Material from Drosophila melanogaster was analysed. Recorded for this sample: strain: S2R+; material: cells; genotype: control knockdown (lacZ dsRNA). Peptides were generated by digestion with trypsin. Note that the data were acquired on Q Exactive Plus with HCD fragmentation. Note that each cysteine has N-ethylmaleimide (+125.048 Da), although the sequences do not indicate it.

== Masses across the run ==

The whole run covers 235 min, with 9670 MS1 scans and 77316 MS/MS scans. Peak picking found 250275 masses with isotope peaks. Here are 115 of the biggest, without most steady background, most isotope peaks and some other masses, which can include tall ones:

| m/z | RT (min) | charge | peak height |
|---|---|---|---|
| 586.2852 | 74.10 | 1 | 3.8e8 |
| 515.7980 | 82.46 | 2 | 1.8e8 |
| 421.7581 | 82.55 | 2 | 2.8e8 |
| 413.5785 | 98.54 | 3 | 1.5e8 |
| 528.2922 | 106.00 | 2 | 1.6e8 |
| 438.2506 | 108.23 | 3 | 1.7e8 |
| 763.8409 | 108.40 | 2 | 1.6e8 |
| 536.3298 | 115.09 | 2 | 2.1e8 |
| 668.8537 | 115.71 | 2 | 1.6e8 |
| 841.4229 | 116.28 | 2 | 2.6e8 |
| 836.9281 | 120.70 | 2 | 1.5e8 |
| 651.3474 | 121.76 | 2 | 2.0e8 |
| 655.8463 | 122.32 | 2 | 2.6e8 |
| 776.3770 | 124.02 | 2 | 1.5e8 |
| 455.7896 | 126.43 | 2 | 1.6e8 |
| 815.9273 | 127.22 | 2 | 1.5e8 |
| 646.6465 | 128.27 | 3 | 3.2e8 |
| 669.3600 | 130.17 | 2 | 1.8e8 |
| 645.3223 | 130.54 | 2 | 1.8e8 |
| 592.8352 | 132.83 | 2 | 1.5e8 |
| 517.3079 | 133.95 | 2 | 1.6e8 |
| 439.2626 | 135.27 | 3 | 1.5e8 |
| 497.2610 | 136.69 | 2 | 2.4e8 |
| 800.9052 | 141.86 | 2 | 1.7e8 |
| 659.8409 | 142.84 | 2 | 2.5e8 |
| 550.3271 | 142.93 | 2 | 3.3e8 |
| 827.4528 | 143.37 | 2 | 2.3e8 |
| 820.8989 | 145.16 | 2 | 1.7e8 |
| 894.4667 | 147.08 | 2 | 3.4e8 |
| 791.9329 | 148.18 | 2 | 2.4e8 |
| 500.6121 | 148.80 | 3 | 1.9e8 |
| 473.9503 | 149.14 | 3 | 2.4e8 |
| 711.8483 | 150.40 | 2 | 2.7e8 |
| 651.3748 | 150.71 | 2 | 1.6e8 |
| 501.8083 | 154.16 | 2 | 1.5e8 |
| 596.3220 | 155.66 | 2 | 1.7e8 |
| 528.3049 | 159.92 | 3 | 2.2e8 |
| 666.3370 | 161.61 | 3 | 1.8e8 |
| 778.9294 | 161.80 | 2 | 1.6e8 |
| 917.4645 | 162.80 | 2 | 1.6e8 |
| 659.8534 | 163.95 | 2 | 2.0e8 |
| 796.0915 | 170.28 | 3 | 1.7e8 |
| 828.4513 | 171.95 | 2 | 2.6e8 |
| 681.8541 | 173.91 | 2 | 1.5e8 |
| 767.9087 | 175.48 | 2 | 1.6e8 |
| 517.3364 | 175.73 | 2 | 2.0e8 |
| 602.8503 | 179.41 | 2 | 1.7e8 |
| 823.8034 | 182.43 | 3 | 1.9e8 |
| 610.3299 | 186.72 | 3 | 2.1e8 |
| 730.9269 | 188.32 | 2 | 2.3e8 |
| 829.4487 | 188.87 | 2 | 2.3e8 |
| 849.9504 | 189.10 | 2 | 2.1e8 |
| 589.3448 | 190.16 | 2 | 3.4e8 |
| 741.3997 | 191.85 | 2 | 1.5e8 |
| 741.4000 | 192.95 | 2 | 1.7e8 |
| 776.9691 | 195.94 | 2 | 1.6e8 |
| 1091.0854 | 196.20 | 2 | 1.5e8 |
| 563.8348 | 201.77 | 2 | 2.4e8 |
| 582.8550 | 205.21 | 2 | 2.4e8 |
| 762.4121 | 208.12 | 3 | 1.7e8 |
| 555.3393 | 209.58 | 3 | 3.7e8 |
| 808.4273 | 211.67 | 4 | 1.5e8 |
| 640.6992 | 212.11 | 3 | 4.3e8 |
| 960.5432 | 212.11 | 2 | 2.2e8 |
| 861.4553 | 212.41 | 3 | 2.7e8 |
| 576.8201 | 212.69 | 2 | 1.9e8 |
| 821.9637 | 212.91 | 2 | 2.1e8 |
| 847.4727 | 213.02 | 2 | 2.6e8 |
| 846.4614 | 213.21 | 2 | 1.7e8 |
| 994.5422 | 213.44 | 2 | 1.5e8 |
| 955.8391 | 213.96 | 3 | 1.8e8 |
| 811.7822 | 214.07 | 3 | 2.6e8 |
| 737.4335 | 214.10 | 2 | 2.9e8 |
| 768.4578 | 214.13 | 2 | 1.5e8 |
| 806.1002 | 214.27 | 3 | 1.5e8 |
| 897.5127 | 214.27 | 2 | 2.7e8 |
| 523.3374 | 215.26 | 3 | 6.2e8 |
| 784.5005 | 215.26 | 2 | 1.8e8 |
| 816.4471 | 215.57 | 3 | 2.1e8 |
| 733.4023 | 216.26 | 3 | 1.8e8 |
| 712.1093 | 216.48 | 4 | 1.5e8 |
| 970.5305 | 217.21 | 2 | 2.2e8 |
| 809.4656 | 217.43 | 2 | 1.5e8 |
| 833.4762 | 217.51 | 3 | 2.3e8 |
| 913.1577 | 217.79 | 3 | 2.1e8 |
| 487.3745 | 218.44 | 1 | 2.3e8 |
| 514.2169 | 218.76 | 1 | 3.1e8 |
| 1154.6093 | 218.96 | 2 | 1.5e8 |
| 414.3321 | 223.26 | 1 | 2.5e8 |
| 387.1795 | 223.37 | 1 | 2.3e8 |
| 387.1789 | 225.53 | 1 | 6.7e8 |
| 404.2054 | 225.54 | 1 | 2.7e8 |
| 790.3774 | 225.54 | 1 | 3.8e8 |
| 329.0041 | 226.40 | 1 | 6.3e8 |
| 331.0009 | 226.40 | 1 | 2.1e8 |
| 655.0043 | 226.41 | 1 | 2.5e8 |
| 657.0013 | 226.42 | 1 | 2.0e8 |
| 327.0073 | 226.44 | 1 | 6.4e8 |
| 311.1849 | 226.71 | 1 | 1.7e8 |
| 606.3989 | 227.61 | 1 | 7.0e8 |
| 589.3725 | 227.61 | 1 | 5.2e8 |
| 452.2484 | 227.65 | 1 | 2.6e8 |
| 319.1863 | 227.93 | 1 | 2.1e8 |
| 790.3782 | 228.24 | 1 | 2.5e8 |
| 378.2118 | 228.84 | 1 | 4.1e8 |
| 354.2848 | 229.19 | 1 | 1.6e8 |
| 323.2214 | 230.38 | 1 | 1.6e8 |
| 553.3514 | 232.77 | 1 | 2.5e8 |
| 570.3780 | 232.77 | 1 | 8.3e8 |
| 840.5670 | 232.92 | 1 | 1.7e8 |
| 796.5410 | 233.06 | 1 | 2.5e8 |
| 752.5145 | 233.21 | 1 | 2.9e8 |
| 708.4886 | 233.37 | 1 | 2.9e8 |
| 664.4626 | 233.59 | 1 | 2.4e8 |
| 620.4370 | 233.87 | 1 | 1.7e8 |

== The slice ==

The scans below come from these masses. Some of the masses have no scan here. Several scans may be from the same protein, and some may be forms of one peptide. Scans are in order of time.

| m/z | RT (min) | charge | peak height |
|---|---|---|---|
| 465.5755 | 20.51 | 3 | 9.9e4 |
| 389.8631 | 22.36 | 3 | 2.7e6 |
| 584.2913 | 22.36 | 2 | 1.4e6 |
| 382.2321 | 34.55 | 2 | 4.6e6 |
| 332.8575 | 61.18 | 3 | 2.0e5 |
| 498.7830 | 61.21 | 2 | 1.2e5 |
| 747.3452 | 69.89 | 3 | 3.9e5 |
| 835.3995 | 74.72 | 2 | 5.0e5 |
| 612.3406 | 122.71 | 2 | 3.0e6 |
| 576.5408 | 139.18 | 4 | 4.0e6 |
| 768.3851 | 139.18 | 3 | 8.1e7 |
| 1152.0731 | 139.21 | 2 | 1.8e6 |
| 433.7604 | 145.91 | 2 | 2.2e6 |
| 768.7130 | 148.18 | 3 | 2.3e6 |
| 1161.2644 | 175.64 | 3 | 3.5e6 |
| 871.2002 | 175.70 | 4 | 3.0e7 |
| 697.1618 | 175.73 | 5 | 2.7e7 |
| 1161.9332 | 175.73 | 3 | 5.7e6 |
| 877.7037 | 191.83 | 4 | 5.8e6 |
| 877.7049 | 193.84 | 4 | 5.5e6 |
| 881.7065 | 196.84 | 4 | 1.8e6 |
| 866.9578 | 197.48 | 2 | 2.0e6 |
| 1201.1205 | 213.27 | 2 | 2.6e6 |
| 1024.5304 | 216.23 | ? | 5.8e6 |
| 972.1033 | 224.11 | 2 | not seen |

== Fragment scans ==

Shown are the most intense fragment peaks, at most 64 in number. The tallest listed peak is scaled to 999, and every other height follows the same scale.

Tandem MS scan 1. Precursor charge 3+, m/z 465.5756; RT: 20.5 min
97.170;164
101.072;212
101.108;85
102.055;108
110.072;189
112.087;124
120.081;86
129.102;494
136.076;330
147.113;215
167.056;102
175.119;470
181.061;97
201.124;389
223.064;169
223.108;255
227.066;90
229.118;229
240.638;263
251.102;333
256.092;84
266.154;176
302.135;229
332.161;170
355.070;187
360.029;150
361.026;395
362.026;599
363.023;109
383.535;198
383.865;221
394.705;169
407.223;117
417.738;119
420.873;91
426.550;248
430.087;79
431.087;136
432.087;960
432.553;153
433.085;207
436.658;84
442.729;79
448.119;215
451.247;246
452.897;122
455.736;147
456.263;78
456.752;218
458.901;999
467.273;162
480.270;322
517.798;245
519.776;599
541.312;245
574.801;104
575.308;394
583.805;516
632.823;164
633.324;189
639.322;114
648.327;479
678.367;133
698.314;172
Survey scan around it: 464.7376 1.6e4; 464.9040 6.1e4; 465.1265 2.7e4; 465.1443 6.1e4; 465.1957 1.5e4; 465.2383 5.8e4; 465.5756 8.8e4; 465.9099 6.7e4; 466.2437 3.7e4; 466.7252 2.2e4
Leading candidate: VEQHLQEERAR
Chance of being right: 0.99
Assigned peaks: 101.072 = immonium Q; 102.055 = immonium E; 110.072 = immonium H; 112.087 = immonium R-NH3; 175.119 = y1; 201.124 = a2; 229.118 = b2; 266.154 = y4++; 394.705 = y6++; 432.553 = y10+++; 442.729 = y7-NH3++; 451.247 = y7++; 519.776 = y8++; 574.801 = y9-H2O++; 583.805 = y9++; 639.322 = y10-H2O++; 648.327 = y10++

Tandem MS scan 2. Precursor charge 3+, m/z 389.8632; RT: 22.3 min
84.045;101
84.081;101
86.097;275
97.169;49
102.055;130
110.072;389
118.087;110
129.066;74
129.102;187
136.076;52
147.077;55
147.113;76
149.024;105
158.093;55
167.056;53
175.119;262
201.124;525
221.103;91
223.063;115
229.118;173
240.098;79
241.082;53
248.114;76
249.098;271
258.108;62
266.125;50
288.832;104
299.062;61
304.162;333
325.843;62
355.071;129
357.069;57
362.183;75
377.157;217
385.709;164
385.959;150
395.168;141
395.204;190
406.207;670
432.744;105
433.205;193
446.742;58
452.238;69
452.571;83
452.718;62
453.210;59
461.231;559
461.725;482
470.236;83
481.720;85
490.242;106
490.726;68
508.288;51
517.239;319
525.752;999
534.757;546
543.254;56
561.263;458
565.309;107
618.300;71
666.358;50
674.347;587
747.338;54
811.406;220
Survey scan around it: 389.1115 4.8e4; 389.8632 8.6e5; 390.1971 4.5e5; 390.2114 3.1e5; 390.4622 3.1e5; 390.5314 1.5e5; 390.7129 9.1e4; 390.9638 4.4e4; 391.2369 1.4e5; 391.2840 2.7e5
Relative to scan 1, this peptide measures about 227.14 Da lighter. Recurring here: scan 1's b2 and y1. Shifted by that mass, divided by the ion's charge: that scan's y8++ to 406.207 (y6++ here), y9++ to 470.236 (y7++ here), y10++ to 534.757 (y8++ here).
Leading candidate: VEQHLQEER
Chance of being right: 0.99
Assigned peaks: 84.045 = immonium E-H2O; 86.097 = immonium L/I; 102.055 = immonium E; 110.072 = immonium H; 158.093 = y1-NH3; 175.119 = y1; 201.124 = a2; 229.118 = b2; 240.098 = int. EQ-H2O; 258.108 = int. EQ; 266.125 = int. QH; 304.162 = y2; 377.157 = int. EQH-H2O; 395.168 = int. EQH; 406.207 = y6++; 433.205 = y3; 461.231 = y7-H2O++; 461.725 = y7-NH3++; 470.236 = y7++; 525.752 = y8-H2O++; 534.757 = y8++; 543.254 = y4-H2O; 561.263 = y4; 674.347 = y5; 811.406 = y6

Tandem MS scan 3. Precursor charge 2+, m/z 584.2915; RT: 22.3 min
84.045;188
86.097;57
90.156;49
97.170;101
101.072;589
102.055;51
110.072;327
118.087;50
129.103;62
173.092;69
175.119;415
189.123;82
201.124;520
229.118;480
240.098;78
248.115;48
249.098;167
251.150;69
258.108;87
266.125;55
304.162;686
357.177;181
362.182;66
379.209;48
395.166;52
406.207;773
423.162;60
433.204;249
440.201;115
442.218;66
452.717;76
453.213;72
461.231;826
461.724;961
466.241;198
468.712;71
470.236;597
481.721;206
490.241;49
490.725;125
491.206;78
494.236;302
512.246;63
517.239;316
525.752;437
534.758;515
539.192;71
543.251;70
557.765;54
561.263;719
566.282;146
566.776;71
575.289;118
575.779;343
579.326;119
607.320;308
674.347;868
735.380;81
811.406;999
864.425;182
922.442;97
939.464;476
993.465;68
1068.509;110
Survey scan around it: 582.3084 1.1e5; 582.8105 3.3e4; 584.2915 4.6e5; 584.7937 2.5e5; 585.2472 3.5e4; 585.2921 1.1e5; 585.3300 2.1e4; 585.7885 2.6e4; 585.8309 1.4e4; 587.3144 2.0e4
The same neutral mass as scan 2, in a different charge state and at about the same time. The peaks in common include scan 2's y2, y3, y4, y5, y6, y6++, y7++ and y8++.
Leading candidate: VEQHLQEER
Chance of being right: 0.99
Assigned peaks: 84.045 = immonium E-H2O; 86.097 = immonium L/I; 101.072 = immonium Q; 102.055 = immonium E; 110.072 = immonium H; 175.119 = y1; 201.124 = a2; 229.118 = b2; 240.098 = int. EQ-H2O; 251.150 = int. HL; 258.108 = int. EQ; 266.125 = int. QH; 304.162 = y2; 357.177 = b3; 379.209 = int. QHL; 395.166 = int. EQH; 406.207 = y6++; 433.204 = y3; 461.231 = y7-H2O++; 461.724 = y7-NH3++; 466.241 = a4; 470.236 = y7++; 494.236 = b4; 525.752 = y8-H2O++; 534.758 = y8++; 543.251 = y4-H2O; 561.263 = y4; 575.289 = precursor-H2O++; 575.779 = precursor-NH3++; 579.326 = a5; 607.320 = b5; 674.347 = y5; 735.380 = b6; 811.406 = y6; 864.425 = b7; 922.442 = y7-NH3; 939.464 = y7; 993.465 = b8; 1068.509 = y8

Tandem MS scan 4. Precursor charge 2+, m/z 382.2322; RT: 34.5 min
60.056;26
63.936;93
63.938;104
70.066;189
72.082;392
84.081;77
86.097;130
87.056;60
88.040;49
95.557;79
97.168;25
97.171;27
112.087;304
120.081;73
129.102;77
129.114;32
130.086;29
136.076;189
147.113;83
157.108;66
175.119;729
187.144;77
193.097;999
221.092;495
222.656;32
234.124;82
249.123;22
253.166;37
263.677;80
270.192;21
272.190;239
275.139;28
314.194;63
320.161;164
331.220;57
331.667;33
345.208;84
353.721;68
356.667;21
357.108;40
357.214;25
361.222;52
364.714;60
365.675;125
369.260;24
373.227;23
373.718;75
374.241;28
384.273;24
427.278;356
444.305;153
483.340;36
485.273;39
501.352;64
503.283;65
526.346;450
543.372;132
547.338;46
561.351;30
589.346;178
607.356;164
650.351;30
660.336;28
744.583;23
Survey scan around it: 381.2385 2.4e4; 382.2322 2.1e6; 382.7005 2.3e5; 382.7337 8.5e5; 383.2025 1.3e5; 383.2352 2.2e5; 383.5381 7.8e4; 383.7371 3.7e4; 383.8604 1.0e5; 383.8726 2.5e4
Leading candidate: unassigned

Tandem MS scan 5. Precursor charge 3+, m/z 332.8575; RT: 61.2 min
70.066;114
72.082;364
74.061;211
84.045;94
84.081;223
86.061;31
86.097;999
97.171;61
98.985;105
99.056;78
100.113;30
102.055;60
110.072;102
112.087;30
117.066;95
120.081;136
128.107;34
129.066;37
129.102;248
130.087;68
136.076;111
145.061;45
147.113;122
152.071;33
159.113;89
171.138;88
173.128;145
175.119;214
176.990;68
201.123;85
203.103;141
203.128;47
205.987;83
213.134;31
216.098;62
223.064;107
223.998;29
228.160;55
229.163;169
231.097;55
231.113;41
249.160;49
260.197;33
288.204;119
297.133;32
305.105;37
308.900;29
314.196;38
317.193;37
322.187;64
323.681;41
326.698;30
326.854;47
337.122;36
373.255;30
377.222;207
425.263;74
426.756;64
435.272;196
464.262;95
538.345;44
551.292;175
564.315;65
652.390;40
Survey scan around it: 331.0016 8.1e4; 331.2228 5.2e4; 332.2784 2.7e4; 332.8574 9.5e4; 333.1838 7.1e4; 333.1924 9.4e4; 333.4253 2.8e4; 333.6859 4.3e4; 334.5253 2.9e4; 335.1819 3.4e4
Leading candidate: GSVTNLHIR
Chance of being right: 0.99
Assigned peaks: 72.082 = immonium V; 74.061 = immonium T; 86.097 = immonium L/I; 110.072 = immonium H; 112.087 = immonium R-NH3; 117.066 = a2; 145.061 = b2; 175.119 = y1; 213.134 = y3++; 288.204 = y2; 326.698 = y5++; 326.854 = precursor-H2O+++; 377.222 = y6++; 425.263 = y3; 426.756 = y7++; 538.345 = y4; 652.390 = y5

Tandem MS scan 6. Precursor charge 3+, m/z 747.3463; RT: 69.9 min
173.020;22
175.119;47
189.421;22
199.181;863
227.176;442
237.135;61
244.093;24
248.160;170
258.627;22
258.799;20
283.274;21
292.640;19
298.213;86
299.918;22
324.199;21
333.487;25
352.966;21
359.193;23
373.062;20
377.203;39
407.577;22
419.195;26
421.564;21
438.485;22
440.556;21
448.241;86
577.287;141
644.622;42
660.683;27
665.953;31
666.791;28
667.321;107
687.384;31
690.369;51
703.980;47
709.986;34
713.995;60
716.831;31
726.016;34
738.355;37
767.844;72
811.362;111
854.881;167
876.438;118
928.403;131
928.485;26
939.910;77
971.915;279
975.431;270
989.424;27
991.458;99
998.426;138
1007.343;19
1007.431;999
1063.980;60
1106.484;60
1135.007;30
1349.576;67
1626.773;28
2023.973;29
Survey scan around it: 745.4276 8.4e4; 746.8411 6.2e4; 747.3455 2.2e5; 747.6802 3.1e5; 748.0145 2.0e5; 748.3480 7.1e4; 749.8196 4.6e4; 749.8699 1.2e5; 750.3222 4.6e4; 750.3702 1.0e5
Leading candidate: LIASM[Oxidation]SSGKNEDDEGIEAETK
Chance of being right: 0.99
Assigned peaks: 199.181 = a2; 227.176 = b2; 244.093 = int. NE; 248.160 = y2; 298.213 = b3; 359.193 = y3-H2O; 377.203 = y3; 419.195 = int. IASM[Oxidation]; 448.241 = y4; 577.287 = y5; 690.369 = y6; 726.016 = precursor-CH4SO+++; 767.844 = y14++; 811.362 = y15++; 854.881 = y16++; 876.438 = y8; 928.403 = y17++; 939.910 = y18-CH4SO++; 971.915 = y18++; 975.431 = y19-CH4SO++; 991.458 = y9; 998.426 = y19-H2O++; 1007.431 = y19++; 1063.980 = y20++; 1106.484 = y10; 1349.576 = y12

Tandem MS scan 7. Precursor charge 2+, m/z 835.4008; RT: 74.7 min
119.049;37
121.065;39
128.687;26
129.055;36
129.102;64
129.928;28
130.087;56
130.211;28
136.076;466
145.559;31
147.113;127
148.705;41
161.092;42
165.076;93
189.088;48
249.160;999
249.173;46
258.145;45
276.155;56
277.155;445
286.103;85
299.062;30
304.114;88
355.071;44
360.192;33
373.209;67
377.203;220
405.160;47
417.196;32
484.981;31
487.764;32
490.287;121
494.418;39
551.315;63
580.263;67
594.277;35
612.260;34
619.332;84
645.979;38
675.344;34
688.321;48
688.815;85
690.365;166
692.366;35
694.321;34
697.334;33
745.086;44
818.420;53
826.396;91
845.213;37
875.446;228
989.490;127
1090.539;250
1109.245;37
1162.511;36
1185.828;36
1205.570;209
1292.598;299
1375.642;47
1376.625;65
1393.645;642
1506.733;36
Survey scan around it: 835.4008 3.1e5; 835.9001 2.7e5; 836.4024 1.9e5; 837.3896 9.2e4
Leading candidate: YITSDTNGQAEITEK
Chance of being right: 0.99
Assigned peaks: 129.102 = y1-H2O; 130.087 = y1-NH3; 136.076 = immonium Y; 147.113 = y1; 161.092 = int. TS-CO; 189.088 = int. TS; 249.160 = a2; 258.145 = y2-H2O; 276.155 = y2; 277.155 = b2; 286.103 = int. TSD-H2O; 304.114 = int. TSD; 360.192 = b3-H2O; 377.203 = y3; 405.160 = int. TSDT; 417.196 = int. ITSD; 490.287 = y4; 580.263 = b5; 594.277 = y11-H2O++; 619.332 = y5; 688.321 = y13-H2O++; 688.815 = y13-NH3++; 690.365 = y6; 818.420 = y7; 826.396 = precursor-H2O++; 875.446 = y8; 989.490 = y9; 1090.539 = y10; 1162.511 = b11-H2O; 1205.570 = y11; 1292.598 = y12; 1375.642 = y13-H2O; 1376.625 = b13-H2O; 1393.645 = y13; 1506.733 = y14

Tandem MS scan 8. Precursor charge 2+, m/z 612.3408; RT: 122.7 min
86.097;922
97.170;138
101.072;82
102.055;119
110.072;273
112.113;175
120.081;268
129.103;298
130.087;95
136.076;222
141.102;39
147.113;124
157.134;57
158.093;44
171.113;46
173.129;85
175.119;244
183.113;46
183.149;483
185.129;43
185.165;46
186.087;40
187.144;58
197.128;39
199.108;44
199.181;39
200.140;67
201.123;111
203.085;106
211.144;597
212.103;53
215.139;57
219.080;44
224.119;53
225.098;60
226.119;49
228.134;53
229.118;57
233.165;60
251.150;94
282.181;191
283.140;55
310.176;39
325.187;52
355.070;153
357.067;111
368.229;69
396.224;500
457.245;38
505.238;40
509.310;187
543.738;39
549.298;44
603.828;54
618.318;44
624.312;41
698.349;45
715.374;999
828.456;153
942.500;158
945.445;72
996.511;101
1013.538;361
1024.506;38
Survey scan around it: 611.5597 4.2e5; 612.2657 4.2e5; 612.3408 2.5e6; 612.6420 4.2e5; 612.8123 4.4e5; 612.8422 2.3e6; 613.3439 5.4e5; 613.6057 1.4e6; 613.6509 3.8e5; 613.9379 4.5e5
Leading candidate: [Delta:H(2)C(2)]-LAANLPLNSER
Chance of being right: 0.85
Assigned peaks: 86.097 = immonium L/I; 102.055 = immonium E; 112.113 = a1; 158.093 = y1-NH3; 175.119 = y1; 183.149 = a2; 186.087 = int. AN; 200.140 = int. NL-CO; 211.144 = b2; 228.134 = int. NL; 282.181 = b3; 325.187 = int. NLP; 368.229 = a4; 396.224 = b4; 505.238 = y4; 509.310 = b5; 603.828 = precursor-NH3++; 618.318 = y5; 698.349 = y6-NH3; 715.374 = y6; 828.456 = y7; 942.500 = y8; 996.511 = y9-NH3; 1013.538 = y9

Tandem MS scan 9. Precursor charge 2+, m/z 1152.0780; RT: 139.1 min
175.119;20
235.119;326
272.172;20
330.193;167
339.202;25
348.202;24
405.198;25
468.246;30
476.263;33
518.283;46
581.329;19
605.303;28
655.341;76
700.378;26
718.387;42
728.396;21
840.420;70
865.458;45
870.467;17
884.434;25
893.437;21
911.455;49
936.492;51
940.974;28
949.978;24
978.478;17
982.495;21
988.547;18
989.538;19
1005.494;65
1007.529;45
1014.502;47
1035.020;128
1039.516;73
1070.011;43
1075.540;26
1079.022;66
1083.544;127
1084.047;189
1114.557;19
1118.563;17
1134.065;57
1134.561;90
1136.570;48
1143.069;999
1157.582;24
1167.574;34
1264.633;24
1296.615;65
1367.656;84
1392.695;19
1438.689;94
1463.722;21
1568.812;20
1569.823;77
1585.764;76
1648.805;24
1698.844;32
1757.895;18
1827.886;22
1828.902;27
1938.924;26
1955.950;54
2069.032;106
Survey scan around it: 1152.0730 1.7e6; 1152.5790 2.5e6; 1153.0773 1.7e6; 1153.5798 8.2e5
Leading candidate: HPLQELFAAEQGAAGQHLEEK
Chance of being right: 0.99
Assigned peaks: 235.119 = b2; 330.193 = b3-H2O; 339.202 = int. PLQ; 348.202 = b3; 405.198 = y3; 468.246 = int. PLQE; 476.263 = b4; 518.283 = y4; 581.329 = int. PLQEL; 605.303 = b5; 655.341 = y5; 700.378 = b6-H2O; 718.387 = b6; 728.396 = int. PLQELF; 840.420 = y7; 865.458 = b7; 884.434 = b17-H2O++; 893.437 = b17++; 911.455 = y8; 936.492 = b8; 940.974 = b18-H2O++; 949.978 = b18++; 978.478 = y18++; 982.495 = y9; 1005.494 = b19-H2O++; 1007.529 = b9; 1014.502 = b19++; 1035.020 = y19++; 1039.516 = y10; 1070.011 = b20-H2O++; 1079.022 = b20++; 1083.544 = y20++; 1084.047 = y20++ M+1; 1118.563 = b10-H2O; 1136.570 = b10; 1143.069 = precursor-H2O++; 1167.574 = y11; 1264.633 = b11; 1296.615 = y12; 1367.656 = y13; 1392.695 = b13; 1438.689 = y14; 1463.722 = b14; 1585.764 = y15; 1648.805 = b16; 1698.844 = y16; 1827.886 = y17; 1828.902 = y17 M+1; 1938.924 = y18-NH3; 1955.950 = y18; 2069.032 = y19

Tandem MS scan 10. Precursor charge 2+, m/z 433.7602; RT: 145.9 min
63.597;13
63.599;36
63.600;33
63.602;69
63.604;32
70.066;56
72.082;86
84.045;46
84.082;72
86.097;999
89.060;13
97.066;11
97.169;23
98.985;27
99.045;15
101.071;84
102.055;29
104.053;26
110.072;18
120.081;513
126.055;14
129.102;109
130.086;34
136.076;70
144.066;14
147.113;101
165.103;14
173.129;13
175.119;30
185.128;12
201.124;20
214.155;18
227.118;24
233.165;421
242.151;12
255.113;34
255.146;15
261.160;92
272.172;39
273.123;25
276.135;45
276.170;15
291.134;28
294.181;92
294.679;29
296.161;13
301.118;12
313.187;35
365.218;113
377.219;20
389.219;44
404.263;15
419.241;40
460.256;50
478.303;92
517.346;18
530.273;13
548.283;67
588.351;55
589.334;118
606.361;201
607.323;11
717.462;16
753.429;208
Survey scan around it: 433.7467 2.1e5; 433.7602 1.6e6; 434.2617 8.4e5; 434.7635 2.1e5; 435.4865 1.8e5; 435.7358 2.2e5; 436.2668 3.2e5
Leading candidate: LFQIAFK
Chance of being right: 0.99
Assigned peaks: 84.045 = immonium Q-NH3; 84.082 = immonium K-NH3; 86.097 = immonium L/I; 101.071 = immonium Q; 120.081 = immonium F; 129.102 = y1-H2O; 130.086 = y1-NH3; 147.113 = y1; 185.128 = int. IA; 214.155 = int. QI-CO; 233.165 = a2; 242.151 = int. QI; 261.160 = b2; 276.135 = int. FQ; 276.170 = y2-H2O; 294.181 = y2; 313.187 = int. QIA; 365.218 = y3; 377.219 = y6++; 389.219 = b3; 460.256 = int. FQIA; 478.303 = y4; 589.334 = y5-NH3; 606.361 = y5; 753.429 = y6

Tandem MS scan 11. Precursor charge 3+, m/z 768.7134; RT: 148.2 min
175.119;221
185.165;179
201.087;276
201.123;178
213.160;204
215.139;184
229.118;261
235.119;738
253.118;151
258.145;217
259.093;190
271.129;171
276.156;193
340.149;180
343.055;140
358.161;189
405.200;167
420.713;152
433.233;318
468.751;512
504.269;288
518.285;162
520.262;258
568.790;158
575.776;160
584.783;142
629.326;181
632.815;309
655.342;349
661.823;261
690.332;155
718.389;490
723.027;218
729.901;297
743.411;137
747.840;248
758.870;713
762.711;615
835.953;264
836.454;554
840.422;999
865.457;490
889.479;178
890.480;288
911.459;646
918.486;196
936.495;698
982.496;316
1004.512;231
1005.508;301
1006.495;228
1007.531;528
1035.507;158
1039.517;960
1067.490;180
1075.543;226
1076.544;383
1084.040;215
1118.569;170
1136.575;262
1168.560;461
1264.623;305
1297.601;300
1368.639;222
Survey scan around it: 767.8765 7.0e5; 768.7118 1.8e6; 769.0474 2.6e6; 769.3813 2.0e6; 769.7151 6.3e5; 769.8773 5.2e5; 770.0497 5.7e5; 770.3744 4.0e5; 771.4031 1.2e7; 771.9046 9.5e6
Against scan 9, this peptide measures about 0.98 Da heavier. Shared peaks include scan 9's b10, y3, y4, y5, y7, y8, y9 and y10. Shifted by that mass, divided by the ion's charge: that scan's y11 to 1168.560, y12 to 1297.601, y13 to 1368.639, y19++ to 1035.507, y20++ to 1084.040.
Leading candidate: HPLQELFAAEQ[Deamidated]GAAGQHLEEK
Chance of being right: 0.99
Assigned peaks: 201.087 = int. AE; 235.119 = b2; 258.145 = y2-H2O; 259.093 = int. EQ[Deamidated]; 276.156 = y2; 405.200 = y3; 420.713 = y7++; 433.233 = b7++; 468.751 = b8++; 504.269 = b9++; 518.285 = y4; 520.262 = y10++; 568.790 = b10++; 575.776 = y11-H2O++; 584.783 = y11++; 655.342 = y5; 661.823 = b12++; 718.389 = b6; 723.027 = y20+++; 762.711 = precursor-H2O+++; 840.422 = y7; 865.457 = b7; 911.459 = y8; 918.486 = b8-H2O; 936.495 = b8; 982.496 = y9; 1007.531 = b9; 1035.507 = y19++; 1039.517 = y10; 1084.040 = y20++; 1118.569 = b10-H2O; 1136.575 = b10; 1168.560 = y11; 1297.601 = y12; 1368.639 = y13

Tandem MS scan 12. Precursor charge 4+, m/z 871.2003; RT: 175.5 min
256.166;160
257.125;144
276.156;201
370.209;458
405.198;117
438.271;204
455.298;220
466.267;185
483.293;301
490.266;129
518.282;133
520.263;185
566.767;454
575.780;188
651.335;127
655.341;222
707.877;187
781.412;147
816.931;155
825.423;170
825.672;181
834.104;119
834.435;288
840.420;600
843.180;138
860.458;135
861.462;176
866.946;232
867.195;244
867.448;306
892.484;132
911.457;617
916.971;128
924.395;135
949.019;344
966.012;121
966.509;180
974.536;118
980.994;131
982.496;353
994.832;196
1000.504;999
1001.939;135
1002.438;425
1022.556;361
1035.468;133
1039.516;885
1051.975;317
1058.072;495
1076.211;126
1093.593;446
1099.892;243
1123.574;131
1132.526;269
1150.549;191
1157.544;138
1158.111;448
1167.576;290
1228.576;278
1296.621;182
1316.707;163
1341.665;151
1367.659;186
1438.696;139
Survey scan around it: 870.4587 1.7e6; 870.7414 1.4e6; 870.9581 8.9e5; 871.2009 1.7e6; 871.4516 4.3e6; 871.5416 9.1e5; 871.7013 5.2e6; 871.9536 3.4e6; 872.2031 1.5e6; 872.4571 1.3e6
Relative to scan 9, the neutral mass is about 1178.63 Da heavier. Shared peaks include that scan's y7, y8, y9, y10, y11, y12, y13 and y14.
Leading candidate: LAANLPLNSERHPLQELFAAEQGAAGQHLEEK
Chance of being right: 0.99
Assigned peaks: 256.166 = b3; 257.125 = int. AAN; 276.156 = y2; 370.209 = b4; 405.198 = y3; 438.271 = int. NLPL; 455.298 = a5; 466.267 = b5-NH3; 483.293 = b5; 518.282 = y4; 520.263 = y10++; 575.780 = y11-NH3++; 655.341 = y5; 834.104 = b23+++; 834.435 = b23+++ M+1; 840.420 = y7; 866.946 = precursor-NH3++++; 867.195 = precursor-NH3++++ M+1; 867.448 = precursor-NH3++++ M+2; 892.484 = b16++; 911.457 = y8; 949.019 = b17++; 982.496 = y9; 1000.504 = y27+++; 1022.556 = b18++; 1039.516 = y10; 1058.072 = b19++; 1076.211 = y29+++; 1093.593 = b20++; 1099.892 = y30+++; 1123.574 = y31+++; 1150.549 = y11-NH3; 1158.111 = b21++; 1167.576 = y11; 1296.621 = y12; 1316.707 = b12; 1367.659 = y13; 1438.696 = y14

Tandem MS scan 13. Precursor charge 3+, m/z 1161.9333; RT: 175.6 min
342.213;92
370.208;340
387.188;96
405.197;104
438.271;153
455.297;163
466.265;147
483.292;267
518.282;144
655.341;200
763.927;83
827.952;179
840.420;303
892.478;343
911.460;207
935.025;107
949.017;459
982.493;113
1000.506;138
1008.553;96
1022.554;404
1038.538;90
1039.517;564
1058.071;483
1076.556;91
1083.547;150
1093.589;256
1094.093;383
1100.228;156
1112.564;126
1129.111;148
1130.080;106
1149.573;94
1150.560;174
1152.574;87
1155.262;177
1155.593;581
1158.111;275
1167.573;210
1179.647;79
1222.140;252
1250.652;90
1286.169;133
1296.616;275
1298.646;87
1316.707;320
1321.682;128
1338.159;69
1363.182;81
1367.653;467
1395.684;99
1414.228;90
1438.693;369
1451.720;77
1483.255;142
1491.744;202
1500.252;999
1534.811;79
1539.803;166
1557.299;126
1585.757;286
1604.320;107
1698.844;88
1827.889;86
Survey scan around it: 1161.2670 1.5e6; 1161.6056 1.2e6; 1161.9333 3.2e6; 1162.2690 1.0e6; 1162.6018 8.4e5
Leading candidate: LAANLPLNSERHPLQELFAAEQGAAGQHLEEK selected as M+2
Chance of being right: 0.99
Assigned peaks: 342.213 = a4; 370.208 = b4; 387.188 = y3-H2O; 405.197 = y3; 438.271 = int. NLPL; 455.297 = a5; 466.265 = b5-NH3; 483.292 = b5; 518.282 = y4; 655.341 = y5; 763.927 = b14++; 827.952 = b15++; 840.420 = y7; 892.478 = b16++; 911.460 = y8; 949.017 = b17++; 982.493 = y9; 1022.554 = b18++; 1039.517 = y10; 1058.071 = b19++; 1083.547 = y20++; 1093.589 = b20++; 1094.093 = b20++ M+1; 1149.573 = y11-H2O; 1155.262 = precursor-H2O+++; 1155.593 = precursor-NH3+++; 1158.111 = b21++; 1167.573 = y11; 1179.647 = b11; 1222.140 = b22++; 1250.652 = b23++; 1286.169 = b24++; 1296.616 = y12; 1316.707 = b12; 1321.682 = b25++; 1338.159 = y24++; 1367.653 = y13; 1414.228 = b27++; 1438.693 = y14; 1451.720 = y26++; 1491.744 = y27-NH3++; 1500.252 = y27++; 1585.757 = y15; 1698.844 = y16; 1827.889 = y17

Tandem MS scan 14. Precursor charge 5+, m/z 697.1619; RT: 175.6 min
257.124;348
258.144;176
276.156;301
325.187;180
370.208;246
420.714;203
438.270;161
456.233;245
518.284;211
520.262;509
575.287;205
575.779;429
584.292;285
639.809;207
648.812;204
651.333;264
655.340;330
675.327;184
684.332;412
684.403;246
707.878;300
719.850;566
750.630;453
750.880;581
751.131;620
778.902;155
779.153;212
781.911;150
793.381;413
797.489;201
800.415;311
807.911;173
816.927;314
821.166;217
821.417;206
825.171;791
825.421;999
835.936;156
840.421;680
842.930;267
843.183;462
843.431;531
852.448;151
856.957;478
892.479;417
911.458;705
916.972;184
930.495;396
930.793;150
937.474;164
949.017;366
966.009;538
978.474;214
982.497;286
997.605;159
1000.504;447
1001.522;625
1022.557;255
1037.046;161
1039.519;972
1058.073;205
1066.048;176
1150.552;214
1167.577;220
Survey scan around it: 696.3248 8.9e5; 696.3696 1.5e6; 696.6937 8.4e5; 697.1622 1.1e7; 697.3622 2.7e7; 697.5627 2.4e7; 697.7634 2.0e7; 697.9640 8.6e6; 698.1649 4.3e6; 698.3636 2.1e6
The same neutral mass as scan 12, at another charge and at about the same time. Recurring here: that scan's y5, y7, y8, y9, y10, y10++, y11 and y27+++.
Leading candidate: LAANLPLNSERHPLQELFAAEQGAAGQHLEEK
Chance of being right: 0.99
Assigned peaks: 257.124 = int. AAN; 258.144 = y2-H2O; 276.156 = y2; 325.187 = int. NLP; 370.208 = b4; 420.714 = y7++; 438.270 = int. NLPL; 456.233 = y8++; 518.284 = y4; 520.262 = y10++; 575.287 = y11-H2O++; 575.779 = y11-NH3++; 584.292 = y11++; 639.809 = y12-H2O++; 648.812 = y12++; 655.340 = y5; 675.327 = y13-H2O++; 684.332 = y13++; 719.850 = y14++; 793.381 = y15++; 840.421 = y7; 892.479 = b16++; 911.458 = y8; 949.017 = b17++; 978.474 = y18++; 982.497 = y9; 1000.504 = y27+++; 1022.557 = b18++; 1039.519 = y10; 1058.073 = b19++; 1150.552 = y11-NH3; 1167.577 = y11

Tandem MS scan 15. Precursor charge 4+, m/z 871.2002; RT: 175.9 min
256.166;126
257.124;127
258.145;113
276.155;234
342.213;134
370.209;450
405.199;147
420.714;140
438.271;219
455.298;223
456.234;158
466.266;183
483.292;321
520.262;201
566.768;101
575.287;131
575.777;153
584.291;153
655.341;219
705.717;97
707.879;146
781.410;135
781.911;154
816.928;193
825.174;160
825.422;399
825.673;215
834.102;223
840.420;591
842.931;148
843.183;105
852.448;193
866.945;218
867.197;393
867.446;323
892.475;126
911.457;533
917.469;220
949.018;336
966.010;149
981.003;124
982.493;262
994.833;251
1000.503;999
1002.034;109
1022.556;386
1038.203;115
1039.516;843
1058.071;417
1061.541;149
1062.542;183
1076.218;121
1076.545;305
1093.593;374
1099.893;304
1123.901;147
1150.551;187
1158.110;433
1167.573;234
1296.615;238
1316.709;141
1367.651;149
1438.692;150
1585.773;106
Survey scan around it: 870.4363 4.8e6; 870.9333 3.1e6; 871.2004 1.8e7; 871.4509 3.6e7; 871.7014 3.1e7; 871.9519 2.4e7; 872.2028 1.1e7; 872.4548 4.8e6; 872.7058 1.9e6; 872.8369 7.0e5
Same precursor as scan 12 and at about the same time. Recurring here: that scan's y10++, y11, y12, y13, y14, y27+++, y29+++ and y30+++.
Leading candidate: LAANLPLNSERHPLQELFAAEQGAAGQHLEEK
Chance of being right: 0.99
Assigned peaks: 256.166 = b3; 257.124 = int. AAN; 258.145 = y2-H2O; 276.155 = y2; 342.213 = a4; 370.209 = b4; 405.199 = y3; 420.714 = y7++; 438.271 = int. NLPL; 455.298 = a5; 456.234 = y8++; 466.266 = b5-NH3; 483.292 = b5; 520.262 = y10++; 575.287 = y11-H2O++; 575.777 = y11-NH3++; 584.291 = y11++; 655.341 = y5; 705.717 = b19+++; 825.174 = y30++++; 825.422 = y30++++ M+1; 825.673 = y30++++ M+2; 834.102 = b23+++; 840.420 = y7; 842.931 = y31++++; 843.183 = y31++++ M+1; 866.945 = precursor-NH3++++; 867.197 = precursor-NH3++++ M+1; 867.446 = precursor-NH3++++ M+2; 892.475 = b16++; 911.457 = y8; 949.018 = b17++; 982.493 = y9; 1000.503 = y27+++; 1022.556 = b18++; 1038.203 = y28+++; 1039.516 = y10; 1058.071 = b19++; 1076.218 = y29+++; 1076.545 = y29+++ M+1; 1093.593 = b20++; 1099.893 = y30+++; 1150.551 = y11-NH3; 1158.110 = b21++; 1167.573 = y11; 1296.615 = y12; 1316.709 = b12; 1367.651 = y13; 1438.692 = y14; 1585.773 = y15

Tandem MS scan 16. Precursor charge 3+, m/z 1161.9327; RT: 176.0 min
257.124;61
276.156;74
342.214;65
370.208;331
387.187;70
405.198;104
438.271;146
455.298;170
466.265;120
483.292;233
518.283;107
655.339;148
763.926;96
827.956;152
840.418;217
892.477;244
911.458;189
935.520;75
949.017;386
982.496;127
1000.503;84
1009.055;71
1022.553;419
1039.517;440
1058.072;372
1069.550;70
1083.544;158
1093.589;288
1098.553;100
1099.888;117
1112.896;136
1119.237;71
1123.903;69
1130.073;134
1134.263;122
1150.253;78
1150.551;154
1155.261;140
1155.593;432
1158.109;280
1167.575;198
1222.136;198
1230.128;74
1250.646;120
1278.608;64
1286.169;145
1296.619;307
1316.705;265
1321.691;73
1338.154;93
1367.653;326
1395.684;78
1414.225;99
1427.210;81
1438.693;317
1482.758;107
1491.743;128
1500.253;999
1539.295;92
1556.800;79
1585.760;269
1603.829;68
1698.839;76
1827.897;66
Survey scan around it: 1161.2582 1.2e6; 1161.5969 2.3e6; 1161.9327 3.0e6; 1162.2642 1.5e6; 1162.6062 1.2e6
Leading candidate: LAANLPLNSERHPLQELFAAEQGAAGQHLEEK selected as M+2
Chance of being right: 0.99
Assigned peaks: 257.124 = int. AAN; 276.156 = y2; 342.214 = a4; 370.208 = b4; 387.187 = y3-H2O; 405.198 = y3; 438.271 = int. NLPL; 455.298 = a5; 466.265 = b5-NH3; 483.292 = b5; 518.283 = y4; 655.339 = y5; 763.926 = b14++; 827.956 = b15++; 840.418 = y7; 892.477 = b16++; 911.458 = y8; 949.017 = b17++; 982.496 = y9; 1022.553 = b18++; 1039.517 = y10; 1058.072 = b19++; 1083.544 = y20++; 1093.589 = b20++; 1099.888 = y30+++; 1150.551 = y11-NH3; 1155.261 = precursor-H2O+++; 1155.593 = precursor-NH3+++; 1158.109 = b21++; 1167.575 = y11; 1222.136 = b22++; 1230.128 = y22++; 1250.646 = b23++; 1278.608 = y12-H2O; 1286.169 = b24++; 1296.619 = y12; 1316.705 = b12; 1321.691 = b25++; 1338.154 = y24++; 1367.653 = y13; 1414.225 = b27++; 1438.693 = y14; 1482.758 = b28++; 1491.743 = y27-NH3++; 1500.253 = y27++; 1539.295 = b29++; 1556.800 = y28++; 1585.760 = y15; 1603.829 = b30++; 1698.839 = y16; 1827.897 = y17

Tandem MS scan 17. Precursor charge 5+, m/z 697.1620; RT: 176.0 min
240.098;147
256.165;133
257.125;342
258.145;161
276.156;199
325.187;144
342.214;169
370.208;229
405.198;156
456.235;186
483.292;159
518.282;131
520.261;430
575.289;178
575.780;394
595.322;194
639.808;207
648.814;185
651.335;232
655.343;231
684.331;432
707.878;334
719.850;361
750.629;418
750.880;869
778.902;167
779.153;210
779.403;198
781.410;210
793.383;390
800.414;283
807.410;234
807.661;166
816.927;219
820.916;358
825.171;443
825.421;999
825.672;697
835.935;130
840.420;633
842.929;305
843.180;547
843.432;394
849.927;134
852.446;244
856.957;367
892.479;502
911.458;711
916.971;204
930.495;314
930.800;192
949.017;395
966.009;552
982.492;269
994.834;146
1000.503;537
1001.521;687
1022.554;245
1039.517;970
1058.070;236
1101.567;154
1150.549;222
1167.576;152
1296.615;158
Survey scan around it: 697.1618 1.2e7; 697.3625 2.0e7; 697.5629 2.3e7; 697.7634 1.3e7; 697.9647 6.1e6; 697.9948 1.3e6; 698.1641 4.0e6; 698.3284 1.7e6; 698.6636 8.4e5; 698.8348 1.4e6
Same precursor as scan 14 and at about the same time. The peaks in common include that scan's y10, y10++, y11, y12++, y13++, y14++, y15++ and y27+++.
Leading candidate: LAANLPLNSERHPLQELFAAEQGAAGQHLEEK
Chance of being right: 0.99
Assigned peaks: 256.165 = b3; 257.125 = int. AAN; 258.145 = y2-H2O; 276.156 = y2; 325.187 = int. NLP; 342.214 = a4; 370.208 = b4; 405.198 = y3; 456.235 = y8++; 483.292 = b5; 518.282 = y4; 520.261 = y10++; 575.289 = y11-H2O++; 575.780 = y11-NH3++; 595.322 = b16+++; 639.808 = y12-H2O++; 648.814 = y12++; 655.343 = y5; 684.331 = y13++; 719.850 = y14++; 793.383 = y15++; 840.420 = y7; 849.927 = y16++; 892.479 = b16++; 911.458 = y8; 949.017 = b17++; 982.492 = y9; 1000.503 = y27+++; 1022.554 = b18++; 1039.517 = y10; 1058.070 = b19++; 1150.549 = y11-NH3; 1167.576 = y11; 1296.615 = y12

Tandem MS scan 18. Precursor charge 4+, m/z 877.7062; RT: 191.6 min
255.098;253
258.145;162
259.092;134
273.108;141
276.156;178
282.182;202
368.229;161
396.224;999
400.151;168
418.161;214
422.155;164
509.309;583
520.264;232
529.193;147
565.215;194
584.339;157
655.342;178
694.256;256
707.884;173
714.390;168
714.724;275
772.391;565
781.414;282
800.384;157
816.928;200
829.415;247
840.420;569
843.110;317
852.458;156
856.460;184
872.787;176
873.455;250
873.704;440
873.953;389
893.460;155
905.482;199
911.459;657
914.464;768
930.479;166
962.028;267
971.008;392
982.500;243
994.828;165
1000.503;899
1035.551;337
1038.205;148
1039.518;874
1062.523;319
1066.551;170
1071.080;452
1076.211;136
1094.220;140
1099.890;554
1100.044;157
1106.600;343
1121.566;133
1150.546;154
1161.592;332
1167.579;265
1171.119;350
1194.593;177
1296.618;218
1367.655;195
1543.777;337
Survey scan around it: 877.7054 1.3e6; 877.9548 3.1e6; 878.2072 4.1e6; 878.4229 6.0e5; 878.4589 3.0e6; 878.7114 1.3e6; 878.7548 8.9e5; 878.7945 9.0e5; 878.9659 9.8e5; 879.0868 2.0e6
Compared with scan 17, the neutral mass is about 26.02 Da heavier. Shared peaks include that scan's y7, y8, y9, y10, y10++, y11, y12 and y27+++. Shifted by that mass, divided by the ion's charge: scan 17's b3 to 282.182, b4 to 396.224, b5 to 509.309, b16++ to 905.482, b17++ to 962.028.
Leading candidate: [Delta:H(2)C(2)]-LAANLPLNSERHPLQELFAAEQGAAGQHLEEK
Chance of being right: 0.85
Assigned peaks: 258.145 = y2-H2O; 259.092 = int. EE; 276.156 = y2; 282.182 = b3; 368.229 = a4; 396.224 = b4; 509.309 = b5; 520.264 = y10++; 655.342 = y5; 714.390 = b19+++; 714.724 = b19+++ M+1; 840.420 = y7; 873.455 = precursor-NH3++++; 873.704 = precursor-NH3++++ M+1; 873.953 = precursor-NH3++++ M+2; 905.482 = b16++; 911.459 = y8; 962.028 = b17++; 982.500 = y9; 1000.503 = y27+++; 1038.205 = y28+++; 1039.518 = y10; 1071.080 = b19++; 1076.211 = y29+++; 1099.890 = y30+++; 1106.600 = b20++; 1150.546 = y11-NH3; 1167.579 = y11; 1171.119 = b21++; 1296.618 = y12; 1367.655 = y13

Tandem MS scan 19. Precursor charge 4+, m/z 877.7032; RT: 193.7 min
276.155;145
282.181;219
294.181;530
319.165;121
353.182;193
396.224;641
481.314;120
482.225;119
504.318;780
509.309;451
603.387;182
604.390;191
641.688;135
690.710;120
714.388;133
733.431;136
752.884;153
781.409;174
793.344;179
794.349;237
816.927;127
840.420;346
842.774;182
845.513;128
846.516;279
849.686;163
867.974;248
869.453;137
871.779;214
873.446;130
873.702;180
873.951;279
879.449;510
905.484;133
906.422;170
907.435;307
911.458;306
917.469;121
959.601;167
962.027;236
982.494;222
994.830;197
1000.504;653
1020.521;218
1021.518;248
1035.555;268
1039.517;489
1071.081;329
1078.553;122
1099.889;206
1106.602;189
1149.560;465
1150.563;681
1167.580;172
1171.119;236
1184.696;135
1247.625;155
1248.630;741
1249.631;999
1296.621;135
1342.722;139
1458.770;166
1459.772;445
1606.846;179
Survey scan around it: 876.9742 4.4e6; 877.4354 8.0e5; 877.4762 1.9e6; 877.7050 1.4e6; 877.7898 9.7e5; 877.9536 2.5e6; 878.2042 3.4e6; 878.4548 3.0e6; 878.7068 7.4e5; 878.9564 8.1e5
Same precursor as scan 18, but 2 min later. Shared peaks include scan 18's y7, y8, y9, y10, y11, y12, y27+++ and y30+++.
Leading candidate: [Delta:H(2)C(2)]-LAANLPLNSERHPLQELFAAEQGAAGQHLEEK
Chance of being right: 0.85
Assigned peaks: 276.155 = y2; 282.181 = b3; 396.224 = b4; 481.314 = a5; 509.309 = b5; 641.688 = b17+++; 690.710 = b18+++; 714.388 = b19+++; 840.420 = y7; 842.774 = b23+++; 873.446 = precursor-NH3++++; 873.702 = precursor-NH3++++ M+1; 873.951 = precursor-NH3++++ M+2; 905.484 = b16++; 911.458 = y8; 962.027 = b17++; 982.494 = y9; 1000.504 = y27+++; 1035.555 = b18++; 1039.517 = y10; 1071.081 = b19++; 1099.889 = y30+++; 1106.602 = b20++; 1149.560 = y11-H2O; 1167.580 = y11; 1171.119 = b21++; 1296.621 = y12; 1342.722 = b12

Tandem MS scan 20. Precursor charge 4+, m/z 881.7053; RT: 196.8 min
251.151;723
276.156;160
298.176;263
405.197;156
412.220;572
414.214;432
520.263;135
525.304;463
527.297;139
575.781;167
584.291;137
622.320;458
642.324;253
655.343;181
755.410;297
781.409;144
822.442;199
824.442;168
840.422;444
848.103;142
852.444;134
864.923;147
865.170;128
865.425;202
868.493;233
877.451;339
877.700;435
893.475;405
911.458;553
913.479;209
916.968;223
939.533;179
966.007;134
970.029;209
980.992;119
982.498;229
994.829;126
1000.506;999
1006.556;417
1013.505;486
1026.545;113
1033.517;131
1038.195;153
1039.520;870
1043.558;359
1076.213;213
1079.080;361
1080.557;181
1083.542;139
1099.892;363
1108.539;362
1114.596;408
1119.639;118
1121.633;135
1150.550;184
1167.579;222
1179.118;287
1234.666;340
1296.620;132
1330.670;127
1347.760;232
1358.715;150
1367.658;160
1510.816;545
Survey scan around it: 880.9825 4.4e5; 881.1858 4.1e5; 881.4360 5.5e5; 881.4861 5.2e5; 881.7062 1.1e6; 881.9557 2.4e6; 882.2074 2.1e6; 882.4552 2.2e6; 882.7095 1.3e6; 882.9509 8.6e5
Against scan 17, the neutral mass is about 42.02 Da heavier. Shared peaks include scan 17's y7, y8, y9, y10, y10++, y11, y12 and y27+++. Moved by the same mass, divided by the ion's charge: scan 17's b3 to 298.176, b4 to 412.220, b5 to 525.304, b16++ to 913.479, b17++ to 970.029.
Leading candidate: [Acetyl]-LAANLPLNSERHPLQELFAAEQGAAGQHLEEK
Chance of being right: 0.85
Assigned peaks: 251.151 = int. HL; 276.156 = y2; 298.176 = b3; 405.197 = y3; 412.220 = b4; 520.263 = y10++; 525.304 = b5; 575.781 = y11-NH3++; 584.291 = y11++; 655.343 = y5; 840.422 = y7; 848.103 = b23+++; 877.451 = precursor-NH3++++; 877.700 = precursor-NH3++++ M+1; 911.458 = y8; 913.479 = b16++; 970.029 = b17++; 982.498 = y9; 1000.506 = y27+++; 1038.195 = y28+++; 1039.520 = y10; 1043.558 = b18++; 1076.213 = y29+++; 1079.080 = b19++; 1083.542 = y20++; 1099.892 = y30+++; 1114.596 = b20++; 1150.550 = y11-NH3; 1167.579 = y11; 1179.118 = b21++; 1296.620 = y12; 1358.715 = b12; 1367.658 = y13

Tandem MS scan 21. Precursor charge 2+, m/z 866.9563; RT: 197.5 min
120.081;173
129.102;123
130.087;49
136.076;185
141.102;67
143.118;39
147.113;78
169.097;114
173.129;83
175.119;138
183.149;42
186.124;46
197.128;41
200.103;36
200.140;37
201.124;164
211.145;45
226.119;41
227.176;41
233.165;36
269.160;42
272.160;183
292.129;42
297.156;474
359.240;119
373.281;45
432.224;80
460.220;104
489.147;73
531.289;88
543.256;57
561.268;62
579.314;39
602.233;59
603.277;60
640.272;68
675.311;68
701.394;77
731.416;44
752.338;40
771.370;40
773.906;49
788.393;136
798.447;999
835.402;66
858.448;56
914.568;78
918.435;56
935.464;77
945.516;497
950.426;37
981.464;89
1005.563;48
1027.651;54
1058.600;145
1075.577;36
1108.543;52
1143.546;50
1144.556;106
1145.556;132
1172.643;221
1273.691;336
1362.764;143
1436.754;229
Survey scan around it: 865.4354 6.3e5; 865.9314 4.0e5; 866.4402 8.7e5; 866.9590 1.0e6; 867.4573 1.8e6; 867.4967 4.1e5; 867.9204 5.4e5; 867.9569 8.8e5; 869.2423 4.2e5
Leading candidate: PAQYTNLFPGLGDALR
Chance of being right: 0.99
Assigned peaks: 120.081 = immonium F; 136.076 = immonium Y; 141.102 = a2; 169.097 = b2; 175.119 = y1; 200.103 = int. AQ; 269.160 = a3; 292.129 = int. QY; 297.156 = b3; 359.240 = y3; 432.224 = a4; 460.220 = b4; 531.289 = y5; 543.256 = b5-H2O; 561.268 = b5; 675.311 = b6; 701.394 = y7; 771.370 = b7-NH3; 773.906 = y14-H2O++; 788.393 = b7; 798.447 = y8; 858.448 = precursor-NH3++; 918.435 = b8-NH3; 935.464 = b8; 945.516 = y9; 1058.600 = y10; 1172.643 = y11; 1273.691 = y12; 1436.754 = y13

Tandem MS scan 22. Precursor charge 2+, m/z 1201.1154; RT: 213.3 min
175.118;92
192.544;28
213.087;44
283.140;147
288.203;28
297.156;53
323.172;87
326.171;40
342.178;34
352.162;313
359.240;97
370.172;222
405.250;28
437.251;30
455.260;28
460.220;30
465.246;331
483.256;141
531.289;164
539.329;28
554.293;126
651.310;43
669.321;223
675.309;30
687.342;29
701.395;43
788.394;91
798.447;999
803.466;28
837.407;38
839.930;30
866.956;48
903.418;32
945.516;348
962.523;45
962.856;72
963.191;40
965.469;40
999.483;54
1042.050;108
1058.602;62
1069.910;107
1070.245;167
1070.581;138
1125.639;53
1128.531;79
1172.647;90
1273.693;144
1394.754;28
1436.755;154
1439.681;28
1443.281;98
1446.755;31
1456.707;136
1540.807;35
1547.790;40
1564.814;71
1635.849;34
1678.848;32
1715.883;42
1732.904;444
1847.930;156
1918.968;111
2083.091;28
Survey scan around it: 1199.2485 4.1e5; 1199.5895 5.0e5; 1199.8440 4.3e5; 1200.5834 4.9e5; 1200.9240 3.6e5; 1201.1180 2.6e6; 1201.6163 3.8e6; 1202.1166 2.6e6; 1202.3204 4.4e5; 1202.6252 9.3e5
Relative to scan 21, the neutral mass is about 668.32 Da heavier. The peaks in common include that scan's y5, y7, y8, y9, y10, y11, y12 and y13. Moved by the same mass: scan 21's b2 to 837.407 (b9 here), b3 to 965.469 (b10 here), b4 to 1128.531 (b11 here), b7 to 1456.707 (b14 here).
Leading candidate: [Delta:H(2)C(2)]-AGQSLADPAQYTNLFPGLGDALR
Chance of being right: 0.85
Assigned peaks: 175.118 = y1; 213.087 = int. DP; 283.140 = b3; 288.203 = y2; 297.156 = int. PAQ; 342.178 = a4; 352.162 = b4-H2O; 359.240 = y3; 370.172 = b4; 455.260 = a5; 460.220 = int. PAQY; 465.246 = b5-H2O; 483.256 = b5; 531.289 = y5; 554.293 = b6; 651.310 = b7-H2O; 669.321 = b7; 675.309 = int. PAQYTN; 701.395 = y7; 798.447 = y8; 837.407 = b9; 866.956 = y16++; 945.516 = y9; 965.469 = b10; 1058.602 = y10; 1128.531 = b11; 1172.647 = y11; 1273.693 = y12; 1436.755 = y13; 1439.681 = b14-NH3; 1456.707 = b14; 1547.790 = y14-NH3; 1564.814 = y14; 1635.849 = y15; 1715.883 = y16-NH3; 1732.904 = y16; 1847.930 = y17; 1918.968 = y18

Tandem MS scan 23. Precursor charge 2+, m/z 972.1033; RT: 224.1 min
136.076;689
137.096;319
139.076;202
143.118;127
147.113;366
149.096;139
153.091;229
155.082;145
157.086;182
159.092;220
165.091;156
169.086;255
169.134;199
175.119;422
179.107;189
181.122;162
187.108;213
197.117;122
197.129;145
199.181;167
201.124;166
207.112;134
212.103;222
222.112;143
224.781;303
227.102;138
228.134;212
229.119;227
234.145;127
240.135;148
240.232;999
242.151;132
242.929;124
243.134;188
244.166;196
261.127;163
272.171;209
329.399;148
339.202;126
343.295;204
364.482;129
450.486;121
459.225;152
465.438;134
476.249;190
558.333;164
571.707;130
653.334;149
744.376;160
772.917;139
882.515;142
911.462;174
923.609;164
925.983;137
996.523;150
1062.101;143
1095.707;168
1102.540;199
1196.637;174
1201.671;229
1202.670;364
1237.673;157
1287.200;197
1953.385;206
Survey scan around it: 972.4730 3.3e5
Leading candidate: unassigned

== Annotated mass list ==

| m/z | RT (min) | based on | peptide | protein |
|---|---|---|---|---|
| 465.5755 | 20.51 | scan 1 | VEQHLQEERAR | beta'COP |
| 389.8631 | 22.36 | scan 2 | VEQHLQEER | beta'COP |
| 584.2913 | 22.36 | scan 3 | VEQHLQEER | beta'COP |
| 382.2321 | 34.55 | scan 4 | unknown | - |
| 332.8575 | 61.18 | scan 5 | GSVTNLHIR | EG:63B12.7 |
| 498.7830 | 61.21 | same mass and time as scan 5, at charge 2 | GSVTNLHIR | EG:63B12.7 |
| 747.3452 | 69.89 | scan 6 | LIASM[Oxidation]SSGKNEDDEGIEAETK | EG:63B12.7 |
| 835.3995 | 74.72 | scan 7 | YITSDTNGQAEITEK | EG:63B12.7 |
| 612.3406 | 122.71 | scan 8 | [Delta:H(2)C(2)]-LAANLPLNSER | beta'COP |
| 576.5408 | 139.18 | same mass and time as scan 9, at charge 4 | HPLQELFAAEQGAAGQHLEEK | beta'COP |
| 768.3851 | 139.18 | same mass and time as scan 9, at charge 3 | HPLQELFAAEQGAAGQHLEEK | beta'COP |
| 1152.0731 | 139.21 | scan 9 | HPLQELFAAEQGAAGQHLEEK | beta'COP |
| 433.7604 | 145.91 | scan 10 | LFQIAFK | EG:63B12.7 |
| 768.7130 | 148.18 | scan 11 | HPLQELFAAEQ[Deamidated]GAAGQHLEEK | beta'COP |
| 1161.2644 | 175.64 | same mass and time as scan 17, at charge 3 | LAANLPLNSERHPLQELFAAEQGAAGQHLEEK | beta'COP |
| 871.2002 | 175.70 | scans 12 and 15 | LAANLPLNSERHPLQELFAAEQGAAGQHLEEK | beta'COP |
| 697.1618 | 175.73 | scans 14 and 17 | LAANLPLNSERHPLQELFAAEQGAAGQHLEEK | beta'COP |
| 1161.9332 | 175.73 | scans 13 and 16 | LAANLPLNSERHPLQELFAAEQGAAGQHLEEK selected as M+2 | beta'COP |
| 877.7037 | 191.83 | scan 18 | [Delta:H(2)C(2)]-LAANLPLNSERHPLQELFAAEQGAAGQHLEEK | beta'COP |
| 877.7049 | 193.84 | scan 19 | [Delta:H(2)C(2)]-LAANLPLNSERHPLQELFAAEQGAAGQHLEEK | beta'COP |
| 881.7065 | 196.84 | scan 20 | [Acetyl]-LAANLPLNSERHPLQELFAAEQGAAGQHLEEK | beta'COP |
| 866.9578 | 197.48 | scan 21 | PAQYTNLFPGLGDALR | beta'COP |
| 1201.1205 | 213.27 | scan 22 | [Delta:H(2)C(2)]-AGQSLADPAQYTNLFPGLGDALR | beta'COP |
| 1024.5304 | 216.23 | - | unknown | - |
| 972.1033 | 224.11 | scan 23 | unknown | - |

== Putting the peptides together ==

- Scans 1, 2, 3, 8, 9, 11, 12, 13, 14, 15, 16, 17, 18, 19, 20, 21 and 22: 7 peptides of Coatomer subunit beta' (beta'COP, O62621). These scans cover residues 786-819 and 825-856 of its 914 residues.
- Scans 5, 6, 7 and 10: 4 peptides of EG:63B12.7 protein (EG:63B12.7, O46087). These scans cover residues 336-344, 411-431 and 495-516 of its 525 residues.